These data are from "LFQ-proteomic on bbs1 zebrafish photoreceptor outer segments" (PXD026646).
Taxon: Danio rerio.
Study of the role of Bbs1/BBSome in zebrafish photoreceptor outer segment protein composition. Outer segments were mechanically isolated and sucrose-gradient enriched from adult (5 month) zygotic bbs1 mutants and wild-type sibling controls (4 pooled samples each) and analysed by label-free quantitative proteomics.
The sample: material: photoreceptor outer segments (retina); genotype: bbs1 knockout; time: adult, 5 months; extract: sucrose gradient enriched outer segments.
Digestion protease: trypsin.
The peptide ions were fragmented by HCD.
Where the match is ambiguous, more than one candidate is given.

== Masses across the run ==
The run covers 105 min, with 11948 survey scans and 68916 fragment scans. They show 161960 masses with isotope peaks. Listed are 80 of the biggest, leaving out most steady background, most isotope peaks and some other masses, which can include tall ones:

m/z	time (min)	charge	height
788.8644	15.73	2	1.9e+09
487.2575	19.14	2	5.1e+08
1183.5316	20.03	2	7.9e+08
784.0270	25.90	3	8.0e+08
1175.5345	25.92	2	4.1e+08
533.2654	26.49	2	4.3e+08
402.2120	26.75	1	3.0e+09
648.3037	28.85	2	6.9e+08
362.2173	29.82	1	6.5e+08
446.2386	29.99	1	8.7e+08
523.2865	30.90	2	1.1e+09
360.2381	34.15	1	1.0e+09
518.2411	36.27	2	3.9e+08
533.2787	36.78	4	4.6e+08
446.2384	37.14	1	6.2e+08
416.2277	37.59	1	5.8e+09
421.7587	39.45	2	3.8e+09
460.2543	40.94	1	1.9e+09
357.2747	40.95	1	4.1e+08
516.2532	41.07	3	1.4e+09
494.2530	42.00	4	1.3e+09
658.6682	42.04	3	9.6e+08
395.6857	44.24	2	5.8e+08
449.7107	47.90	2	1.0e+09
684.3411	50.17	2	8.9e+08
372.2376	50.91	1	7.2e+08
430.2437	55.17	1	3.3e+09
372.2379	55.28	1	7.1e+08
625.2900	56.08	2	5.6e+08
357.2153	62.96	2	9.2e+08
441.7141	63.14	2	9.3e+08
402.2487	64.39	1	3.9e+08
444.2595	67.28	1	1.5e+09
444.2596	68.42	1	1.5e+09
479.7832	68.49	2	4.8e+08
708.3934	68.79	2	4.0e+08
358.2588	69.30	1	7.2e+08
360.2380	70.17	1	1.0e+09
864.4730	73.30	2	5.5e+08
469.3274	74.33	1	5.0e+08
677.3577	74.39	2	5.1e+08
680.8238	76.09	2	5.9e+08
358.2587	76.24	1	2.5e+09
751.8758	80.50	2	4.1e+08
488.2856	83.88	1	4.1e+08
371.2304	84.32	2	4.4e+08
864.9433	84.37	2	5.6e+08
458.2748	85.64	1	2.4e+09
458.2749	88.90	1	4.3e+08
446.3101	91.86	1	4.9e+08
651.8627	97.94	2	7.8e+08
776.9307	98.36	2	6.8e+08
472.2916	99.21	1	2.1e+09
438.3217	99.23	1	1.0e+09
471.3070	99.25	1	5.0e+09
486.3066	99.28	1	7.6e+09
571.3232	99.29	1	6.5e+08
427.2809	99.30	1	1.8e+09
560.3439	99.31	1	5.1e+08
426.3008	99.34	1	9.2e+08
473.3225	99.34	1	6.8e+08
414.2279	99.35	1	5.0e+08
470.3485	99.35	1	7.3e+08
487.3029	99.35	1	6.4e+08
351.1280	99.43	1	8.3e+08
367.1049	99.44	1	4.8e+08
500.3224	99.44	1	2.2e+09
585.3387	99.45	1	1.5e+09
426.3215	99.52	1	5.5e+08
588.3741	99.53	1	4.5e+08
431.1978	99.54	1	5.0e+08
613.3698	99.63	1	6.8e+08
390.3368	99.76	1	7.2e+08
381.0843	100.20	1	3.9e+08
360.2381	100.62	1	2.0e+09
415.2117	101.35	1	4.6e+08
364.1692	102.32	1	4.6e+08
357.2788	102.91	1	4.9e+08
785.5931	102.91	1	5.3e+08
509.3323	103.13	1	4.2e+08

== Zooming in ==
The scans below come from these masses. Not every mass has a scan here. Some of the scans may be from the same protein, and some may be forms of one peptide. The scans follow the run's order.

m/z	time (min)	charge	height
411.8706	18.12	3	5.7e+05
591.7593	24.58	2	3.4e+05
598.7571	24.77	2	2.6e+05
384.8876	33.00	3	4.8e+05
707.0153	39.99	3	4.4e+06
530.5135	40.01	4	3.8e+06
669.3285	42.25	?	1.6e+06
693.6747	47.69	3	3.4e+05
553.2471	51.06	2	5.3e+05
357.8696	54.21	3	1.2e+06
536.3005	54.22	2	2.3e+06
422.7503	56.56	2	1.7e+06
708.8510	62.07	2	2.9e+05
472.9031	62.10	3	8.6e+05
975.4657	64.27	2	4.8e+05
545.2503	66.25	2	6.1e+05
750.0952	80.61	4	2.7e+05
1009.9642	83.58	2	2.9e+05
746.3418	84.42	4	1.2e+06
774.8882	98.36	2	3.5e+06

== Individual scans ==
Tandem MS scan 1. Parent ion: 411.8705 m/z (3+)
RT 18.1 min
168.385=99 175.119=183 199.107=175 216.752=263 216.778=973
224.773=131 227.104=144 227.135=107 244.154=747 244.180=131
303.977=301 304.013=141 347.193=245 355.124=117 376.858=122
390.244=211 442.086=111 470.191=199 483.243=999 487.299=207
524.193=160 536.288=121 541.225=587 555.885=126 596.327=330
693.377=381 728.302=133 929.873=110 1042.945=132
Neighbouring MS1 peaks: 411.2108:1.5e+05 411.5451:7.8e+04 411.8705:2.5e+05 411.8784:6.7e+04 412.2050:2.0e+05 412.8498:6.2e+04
Candidate: PEENAPIGHNR
Reliability: 99%
Labelled peaks: 175.12 is y1, 199.11 is a2, 227.10 is b2, 347.19 is y6^2, 470.19 is b4, 483.24 is y4, 524.19 is b5-17, 541.23 is b5, 596.33 is y5, 693.38 is y6

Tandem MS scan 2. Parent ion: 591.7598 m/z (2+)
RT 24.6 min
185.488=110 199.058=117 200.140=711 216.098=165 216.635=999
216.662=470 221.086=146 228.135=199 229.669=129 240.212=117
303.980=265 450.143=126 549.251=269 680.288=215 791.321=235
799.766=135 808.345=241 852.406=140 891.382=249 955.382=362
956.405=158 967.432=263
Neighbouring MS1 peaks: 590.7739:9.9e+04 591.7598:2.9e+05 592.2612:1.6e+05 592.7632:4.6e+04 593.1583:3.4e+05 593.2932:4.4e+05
Candidate: NIM(ox)QMSADEK
Reliability: 90%
Labelled peaks: 200.14 is a2, 228.14 is b2, 549.25 is y5, 680.29 is y6, 791.32 is y7-17, 808.35 is y7, 891.38 is y8-64, 955.38 is y8

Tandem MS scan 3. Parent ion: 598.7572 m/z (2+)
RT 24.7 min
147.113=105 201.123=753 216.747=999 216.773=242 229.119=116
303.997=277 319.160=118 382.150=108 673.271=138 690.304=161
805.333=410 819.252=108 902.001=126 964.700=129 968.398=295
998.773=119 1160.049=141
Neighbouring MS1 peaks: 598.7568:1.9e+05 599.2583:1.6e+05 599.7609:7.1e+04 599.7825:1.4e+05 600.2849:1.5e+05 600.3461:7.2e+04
Candidate: DLYDQDQDGK
Reliability: 99%
Labelled peaks: 147.11 is y1, 201.12 is a2, 229.12 is b2, 319.16 is y3, 690.30 is y6, 805.33 is y7, 968.40 is y8

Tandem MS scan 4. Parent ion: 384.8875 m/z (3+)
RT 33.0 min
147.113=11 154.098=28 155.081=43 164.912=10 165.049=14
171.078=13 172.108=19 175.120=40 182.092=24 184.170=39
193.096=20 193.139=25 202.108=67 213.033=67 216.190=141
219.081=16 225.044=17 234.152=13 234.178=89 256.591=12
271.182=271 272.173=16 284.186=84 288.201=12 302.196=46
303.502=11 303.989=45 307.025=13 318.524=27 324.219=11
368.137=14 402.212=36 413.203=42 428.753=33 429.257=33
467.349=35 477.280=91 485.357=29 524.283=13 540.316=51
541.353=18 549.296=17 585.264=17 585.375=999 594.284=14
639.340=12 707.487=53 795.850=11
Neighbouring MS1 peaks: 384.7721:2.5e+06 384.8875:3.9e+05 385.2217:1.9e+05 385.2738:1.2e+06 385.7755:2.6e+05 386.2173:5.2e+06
Candidate: QAPTVDIRPR
Reliability: 98%
Labelled peaks: 172.11 is a2, 175.12 is y1, 182.09 is b2-18, 271.18 is y4^2, 272.17 is y2, 318.52 is y8^3, 428.75 is y7^2, 429.26 is y7^2 isotope, 477.28 is y8^2, 541.35 is y4, 594.28 is b6-18

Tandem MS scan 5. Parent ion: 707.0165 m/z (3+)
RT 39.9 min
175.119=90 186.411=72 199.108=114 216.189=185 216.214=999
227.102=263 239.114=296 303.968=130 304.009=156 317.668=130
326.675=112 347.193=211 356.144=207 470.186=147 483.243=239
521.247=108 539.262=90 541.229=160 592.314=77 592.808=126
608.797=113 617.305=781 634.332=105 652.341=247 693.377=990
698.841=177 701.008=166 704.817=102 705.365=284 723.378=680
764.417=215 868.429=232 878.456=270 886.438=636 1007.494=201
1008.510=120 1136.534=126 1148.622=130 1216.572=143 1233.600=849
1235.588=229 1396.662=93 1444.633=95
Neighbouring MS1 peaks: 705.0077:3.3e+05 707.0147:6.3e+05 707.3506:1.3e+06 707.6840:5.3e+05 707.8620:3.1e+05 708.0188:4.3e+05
Compared with scan 1, the neutral mass is about 885.44 Da heavier. Recurring here: scan 1's y1, y4, y6 and y6^2.
Candidate: HTAAGTLAYPEENAPIGHNR
Reliability: 99%
Labelled peaks: 175.12 is y1, 199.11 is internal PE-28, 227.10 is internal PE, 239.11 is b2, 317.67 is b7-18^2, 326.68 is b7^2, 347.19 is y6^2, 356.14 is internal PEE, 470.19 is internal PEEN, 483.24 is y4, 521.25 is b6-18, 539.26 is b6, 541.23 is internal PEENA, 608.80 is y11-17^2, 617.31 is y11^2, 634.33 is b7-18, 652.34 is b7, 693.38 is y6, 698.84 is y12^2, 701.01 is precursor-18^3, 705.37 is b8-18, 723.38 is b8, 764.42 is y7, 868.43 is b9-18, 878.46 is y8, 886.44 is b9, 1007.49 is y9, 1136.53 is y10, 1216.57 is y11-17, 1233.60 is y11, 1396.66 is y12

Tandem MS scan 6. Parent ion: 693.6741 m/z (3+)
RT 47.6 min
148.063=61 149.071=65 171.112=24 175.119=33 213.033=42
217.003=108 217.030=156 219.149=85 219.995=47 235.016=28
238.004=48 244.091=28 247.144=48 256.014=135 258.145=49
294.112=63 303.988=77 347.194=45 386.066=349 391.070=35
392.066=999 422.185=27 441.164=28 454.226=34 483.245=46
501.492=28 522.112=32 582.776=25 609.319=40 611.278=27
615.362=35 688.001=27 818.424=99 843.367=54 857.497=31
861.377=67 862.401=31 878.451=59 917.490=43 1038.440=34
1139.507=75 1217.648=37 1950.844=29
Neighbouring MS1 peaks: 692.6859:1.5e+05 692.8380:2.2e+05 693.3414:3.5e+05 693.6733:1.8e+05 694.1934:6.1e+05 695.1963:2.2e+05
Candidate: HTADVSSYPLENAPIGHNR via the M+1 peak
Reliability: 90%
Labelled peaks: 175.12 is y1, 347.19 is y6^2, 422.19 is b8-18^2, 483.25 is y4, 609.32 is y11^2, 611.28 is b6, 818.42 is y15-18^2, 843.37 is b8-18, 861.38 is b8, 878.45 is y8, 1217.65 is y11

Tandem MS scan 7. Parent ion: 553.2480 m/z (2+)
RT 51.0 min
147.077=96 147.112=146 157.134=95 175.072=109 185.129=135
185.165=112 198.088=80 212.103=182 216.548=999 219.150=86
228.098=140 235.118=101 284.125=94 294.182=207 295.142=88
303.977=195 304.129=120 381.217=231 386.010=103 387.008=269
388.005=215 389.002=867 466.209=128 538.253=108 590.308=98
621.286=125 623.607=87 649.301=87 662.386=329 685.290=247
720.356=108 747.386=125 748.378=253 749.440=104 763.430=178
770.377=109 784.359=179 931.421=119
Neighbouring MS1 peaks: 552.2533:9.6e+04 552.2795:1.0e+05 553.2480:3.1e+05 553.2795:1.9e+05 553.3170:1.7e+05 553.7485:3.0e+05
Candidate: SSFVM(ox)DEFK
Reliability: 99%
Labelled peaks: 147.08 is a2, 147.11 is y1, 175.07 is b2, 294.18 is y2, 304.13 is b3-18, 466.21 is y7^2, 538.25 is y4, 621.29 is y5-64, 685.29 is y5, 720.36 is y6-64, 784.36 is y6, 931.42 is y7

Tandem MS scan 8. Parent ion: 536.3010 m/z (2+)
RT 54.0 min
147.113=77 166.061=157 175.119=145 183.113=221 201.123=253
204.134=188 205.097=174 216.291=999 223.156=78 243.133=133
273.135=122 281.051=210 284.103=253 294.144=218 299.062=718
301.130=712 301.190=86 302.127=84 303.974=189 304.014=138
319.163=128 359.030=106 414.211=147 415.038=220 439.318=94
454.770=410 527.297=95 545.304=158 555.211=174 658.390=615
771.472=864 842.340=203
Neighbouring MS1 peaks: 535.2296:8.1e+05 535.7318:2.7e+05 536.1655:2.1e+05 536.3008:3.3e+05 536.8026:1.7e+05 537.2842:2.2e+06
Candidate: YHLLQLER
Reliability: 99%
Labelled peaks: 175.12 is y1, 273.14 is a2, 301.13 is b2, 414.21 is b3, 454.77 is y7^2, 527.30 is b4, 545.30 is y4, 658.39 is y5, 771.47 is y6

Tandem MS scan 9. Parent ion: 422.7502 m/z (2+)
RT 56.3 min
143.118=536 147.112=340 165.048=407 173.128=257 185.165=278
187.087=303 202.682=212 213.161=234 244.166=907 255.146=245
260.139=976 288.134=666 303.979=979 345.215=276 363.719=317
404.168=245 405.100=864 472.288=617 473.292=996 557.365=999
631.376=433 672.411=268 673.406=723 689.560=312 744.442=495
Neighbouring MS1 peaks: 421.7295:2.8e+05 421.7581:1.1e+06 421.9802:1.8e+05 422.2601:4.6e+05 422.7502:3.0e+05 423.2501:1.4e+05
Candidate: TWVLTPK
Reliability: 95%
Labelled peaks: 147.11 is y1, 244.17 is y2, 260.14 is a2, 288.13 is b2, 345.22 is y3, 557.37 is y5

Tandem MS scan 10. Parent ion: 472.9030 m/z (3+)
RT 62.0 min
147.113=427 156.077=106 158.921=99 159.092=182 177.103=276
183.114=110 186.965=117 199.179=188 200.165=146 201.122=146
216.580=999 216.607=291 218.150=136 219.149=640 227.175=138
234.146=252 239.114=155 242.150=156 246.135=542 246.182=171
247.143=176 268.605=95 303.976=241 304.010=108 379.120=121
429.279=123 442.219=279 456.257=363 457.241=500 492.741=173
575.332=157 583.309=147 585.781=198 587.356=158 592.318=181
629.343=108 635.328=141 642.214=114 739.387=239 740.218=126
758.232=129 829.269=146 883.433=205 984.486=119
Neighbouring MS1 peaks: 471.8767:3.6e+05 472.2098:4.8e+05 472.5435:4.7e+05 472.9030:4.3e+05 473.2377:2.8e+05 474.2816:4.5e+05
Candidate: FVWTHYYSVSK
Reliability: 99%
Labelled peaks: 147.11 is y1, 159.09 is immonium W, 219.15 is a2, 234.15 is y2, 247.14 is b2, 442.22 is y7^2, 492.74 is y8^2, 583.31 is y5, 585.78 is y9^2, 635.33 is y10^2, 883.43 is y7, 984.49 is y8

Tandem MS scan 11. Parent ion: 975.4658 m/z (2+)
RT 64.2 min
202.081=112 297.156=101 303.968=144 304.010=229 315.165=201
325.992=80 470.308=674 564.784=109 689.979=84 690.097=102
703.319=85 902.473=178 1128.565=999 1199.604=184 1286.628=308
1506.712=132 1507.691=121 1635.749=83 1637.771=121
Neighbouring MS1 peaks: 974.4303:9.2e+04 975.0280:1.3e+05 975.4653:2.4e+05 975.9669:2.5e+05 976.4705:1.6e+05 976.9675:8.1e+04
Candidate: NSIEGYSAPEGPYDPVVR
Reliability: 90%
Labelled peaks: 202.08 is b2, 297.16 is b3-18, 315.17 is b3, 470.31 is y4, 564.78 is y10^2, 902.47 is y8, 1128.57 is y10, 1199.60 is y11, 1286.63 is y12, 1506.71 is y14, 1635.75 is y15

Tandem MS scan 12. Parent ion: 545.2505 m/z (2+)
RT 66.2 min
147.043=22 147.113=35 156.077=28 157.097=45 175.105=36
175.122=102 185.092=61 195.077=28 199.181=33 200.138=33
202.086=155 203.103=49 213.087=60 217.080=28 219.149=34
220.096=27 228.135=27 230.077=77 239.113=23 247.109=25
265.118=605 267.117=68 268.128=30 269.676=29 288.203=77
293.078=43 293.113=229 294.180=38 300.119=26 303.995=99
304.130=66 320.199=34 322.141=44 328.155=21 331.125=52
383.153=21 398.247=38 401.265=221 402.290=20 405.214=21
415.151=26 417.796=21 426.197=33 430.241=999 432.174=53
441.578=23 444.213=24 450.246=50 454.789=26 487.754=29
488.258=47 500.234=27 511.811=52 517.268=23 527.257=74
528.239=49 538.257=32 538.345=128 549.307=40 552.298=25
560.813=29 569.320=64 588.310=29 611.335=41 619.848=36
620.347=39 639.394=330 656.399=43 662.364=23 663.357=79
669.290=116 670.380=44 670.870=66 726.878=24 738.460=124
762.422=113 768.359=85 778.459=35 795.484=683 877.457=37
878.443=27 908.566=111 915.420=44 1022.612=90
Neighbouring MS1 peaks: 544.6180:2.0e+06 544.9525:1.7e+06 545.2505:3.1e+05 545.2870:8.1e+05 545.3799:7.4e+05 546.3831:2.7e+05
Compared with scan 7, the neutral mass is about 16.00 Da lighter. The peaks in common include scan 7's y1, y2 and y4. Moved by the same mass: that scan's y5 to 669.29, y6 to 768.36, y7 to 915.42.
Candidate: SSFVMDEFK
Reliability: 90%
Labelled peaks: 147.11 is y1, 294.18 is y2, 304.13 is b3-18, 322.14 is b3, 405.21 is y3-18, 538.26 is y4, 669.29 is y5, 768.36 is y6, 915.42 is y7
Likely also present: YETTDNLGVTHLLR (3+), giving 288.20 is y2, 293.11 is b2, 538.35 is y4, 639.39 is y5, 738.46 is y6, 795.48 is y7, 908.57 is y8, 1022.61 is y9

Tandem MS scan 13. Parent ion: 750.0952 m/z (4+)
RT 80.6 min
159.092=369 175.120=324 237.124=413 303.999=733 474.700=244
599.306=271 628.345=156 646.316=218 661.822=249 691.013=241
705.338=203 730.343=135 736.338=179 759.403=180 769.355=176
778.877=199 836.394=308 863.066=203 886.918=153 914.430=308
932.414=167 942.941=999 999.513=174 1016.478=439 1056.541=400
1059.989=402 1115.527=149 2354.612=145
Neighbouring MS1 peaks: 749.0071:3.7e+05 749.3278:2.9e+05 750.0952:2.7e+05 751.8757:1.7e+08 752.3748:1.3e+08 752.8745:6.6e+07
Candidate: TYM(ox)GPGQQSFGGVDFSHEGPGFVTWHR
Reliability: 90%
Labelled peaks: 159.09 is immonium W, 175.12 is y1, 237.12 is a2, 599.31 is y4, 661.82 is y11^2, 705.34 is y12^2, 778.88 is y13^2, 836.39 is y14^2, 914.43 is y16^2, 942.94 is y17^2, 999.51 is y8, 1016.48 is y18^2, 1056.54 is y9, 1059.99 is y19^2

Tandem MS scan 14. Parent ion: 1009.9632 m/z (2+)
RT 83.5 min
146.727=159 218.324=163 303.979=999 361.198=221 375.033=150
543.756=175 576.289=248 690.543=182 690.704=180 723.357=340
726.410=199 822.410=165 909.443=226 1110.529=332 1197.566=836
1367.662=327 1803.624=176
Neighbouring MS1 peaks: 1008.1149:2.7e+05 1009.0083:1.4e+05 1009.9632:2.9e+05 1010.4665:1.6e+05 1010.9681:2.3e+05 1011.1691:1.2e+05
Candidate: SSFDTNGISSNSVFSQWR
Reliability: 90%
Labelled peaks: 361.20 is y2, 576.29 is y4, 723.36 is y5, 822.41 is y6, 909.44 is y7, 1110.53 is y9, 1197.57 is y10, 1367.66 is y12

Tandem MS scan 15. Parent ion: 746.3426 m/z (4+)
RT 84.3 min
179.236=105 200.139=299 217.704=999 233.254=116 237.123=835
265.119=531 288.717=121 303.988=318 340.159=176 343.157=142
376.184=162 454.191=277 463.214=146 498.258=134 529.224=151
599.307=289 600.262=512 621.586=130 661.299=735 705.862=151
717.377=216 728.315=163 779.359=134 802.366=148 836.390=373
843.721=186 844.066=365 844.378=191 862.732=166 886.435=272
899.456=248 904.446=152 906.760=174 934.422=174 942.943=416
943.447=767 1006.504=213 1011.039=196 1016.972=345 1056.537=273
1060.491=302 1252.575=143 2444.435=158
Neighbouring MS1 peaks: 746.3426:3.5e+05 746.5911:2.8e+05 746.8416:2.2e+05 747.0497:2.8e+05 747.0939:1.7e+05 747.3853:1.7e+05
Candidate: TYMGPGQQSFGGVDFSHEGPGFVTWHR via the M+1 peak
Reliability: 90%
Labelled peaks: 237.12 is a2, 265.12 is b2, 340.16 is internal GPGQ, 498.26 is y3, 599.31 is y4, 836.39 is y14^2, 843.72 is y23^3, 862.73 is y24^3, 934.42 is y17-17^2, 942.94 is y17^2, 943.45 is y17^2 isotope, 1056.54 is y9

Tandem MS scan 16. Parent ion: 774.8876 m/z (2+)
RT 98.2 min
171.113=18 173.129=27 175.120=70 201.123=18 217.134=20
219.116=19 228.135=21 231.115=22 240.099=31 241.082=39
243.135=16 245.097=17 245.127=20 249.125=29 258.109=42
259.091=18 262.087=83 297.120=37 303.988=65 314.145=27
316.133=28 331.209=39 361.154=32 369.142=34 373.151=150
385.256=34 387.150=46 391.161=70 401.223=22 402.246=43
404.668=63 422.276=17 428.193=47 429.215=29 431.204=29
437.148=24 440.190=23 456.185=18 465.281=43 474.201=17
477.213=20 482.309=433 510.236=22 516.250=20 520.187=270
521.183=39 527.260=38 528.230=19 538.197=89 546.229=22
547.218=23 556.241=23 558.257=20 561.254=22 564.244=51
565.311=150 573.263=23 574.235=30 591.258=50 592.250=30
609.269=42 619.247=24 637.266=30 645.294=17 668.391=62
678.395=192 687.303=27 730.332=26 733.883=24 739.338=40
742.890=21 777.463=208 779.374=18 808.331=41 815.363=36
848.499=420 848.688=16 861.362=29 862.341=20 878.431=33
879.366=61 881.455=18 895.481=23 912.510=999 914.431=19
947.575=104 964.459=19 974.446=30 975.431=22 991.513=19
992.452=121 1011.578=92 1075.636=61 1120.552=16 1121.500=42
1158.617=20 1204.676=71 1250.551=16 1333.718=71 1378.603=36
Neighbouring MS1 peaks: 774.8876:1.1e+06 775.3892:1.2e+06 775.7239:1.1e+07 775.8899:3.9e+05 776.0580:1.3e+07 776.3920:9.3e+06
Candidate: EFNM(ox)VPFWPPIR
Reliability: 99%
Labelled peaks: 175.12 is y1, 217.13 is internal PF-28, 245.13 is internal PF, 249.13 is a2, 262.09 is internal NM(ox), 361.15 is internal NM(ox)V, 373.15 is b3-18, 385.26 is y3, 391.16 is b3, 465.28 is y4-17, 474.20 is b4-64, 482.31 is y4, 520.19 is b4-18, 538.20 is b4, 609.27 is a5, 637.27 is b5, 668.39 is y5, 742.89 is precursor-64^2, 895.48 is y7-17, 912.51 is y7, 1011.58 is y8, 1158.62 is y9
Likely also present: QGQYSPM(ox)AIEEQVAVIYAGVR (3+), giving 314.15 is b3, 331.21 is y3, 402.25 is y4, 477.21 is b4, 564.24 is b5, 565.31 is y5, 678.40 is y6, 777.46 is y7, 808.33 is b7, 848.50 is y8, 879.37 is b8, 947.58 is y9, 992.45 is b9, 1121.50 is b10, 1204.68 is y11, 1333.72 is y12, 1378.60 is b12

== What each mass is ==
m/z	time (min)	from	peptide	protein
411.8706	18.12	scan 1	PEENAPIGHNR	tyrp1b
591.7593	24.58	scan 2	NIM(ox)QMSADEK	tyrp1b
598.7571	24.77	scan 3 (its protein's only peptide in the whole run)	DLYDQDQDGK	rcn2 (rests on one peptide)
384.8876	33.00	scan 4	QAPTVDIRPR	gabrg2
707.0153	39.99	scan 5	HTAAGTLAYPEENAPIGHNR	tyrp1b
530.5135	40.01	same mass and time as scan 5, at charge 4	HTAAGTLAYPEENAPIGHNR	tyrp1b
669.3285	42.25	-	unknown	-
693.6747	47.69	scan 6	HTADVSSYPLENAPIGHNR via the M+1 peak	a variant or close relative of tyrp1b
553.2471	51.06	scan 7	SSFVM(ox)DEFK	eef1g
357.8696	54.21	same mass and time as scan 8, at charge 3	YHLLQLER	tyrp1b
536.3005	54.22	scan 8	YHLLQLER	tyrp1b
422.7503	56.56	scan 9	TWVLTPK	gabrg2
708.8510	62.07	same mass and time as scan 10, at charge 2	FVWTHYYSVSK	tyrp1b
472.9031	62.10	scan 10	FVWTHYYSVSK	tyrp1b
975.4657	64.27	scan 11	NSIEGYSAPEGPYDPVVR	a variant or close relative of tyrp1b
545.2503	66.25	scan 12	SSFVMDEFK	eef1g
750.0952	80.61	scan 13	TYM(ox)GPGQQSFGGVDFSHEGPGFVTWHR	tyrp1b
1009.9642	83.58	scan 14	SSFDTNGISSNSVFSQWR	tyrp1b
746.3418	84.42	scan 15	TYMGPGQQSFGGVDFSHEGPGFVTWHR via the M+1 peak	tyrp1b
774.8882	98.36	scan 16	EFNM(ox)VPFWPPIR	tyrp1b

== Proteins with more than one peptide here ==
- Scans 1, 2, 5, 6, 8, 10, 11, 13, 14, 15 and 16: 10 peptides of 5,6-dihydroxyindole-2-carboxylic acid oxidase (tyrp1b, Q6DGE4) or of its close relatives.
- Scans 4 and 9: 2 peptides of Gamma-aminobutyric acid receptor subunit gamma-2 isoform X1 (gabrg2, A0AC58I8X7). These scans cover residues 54-60 and 385-394 of its 477 residues.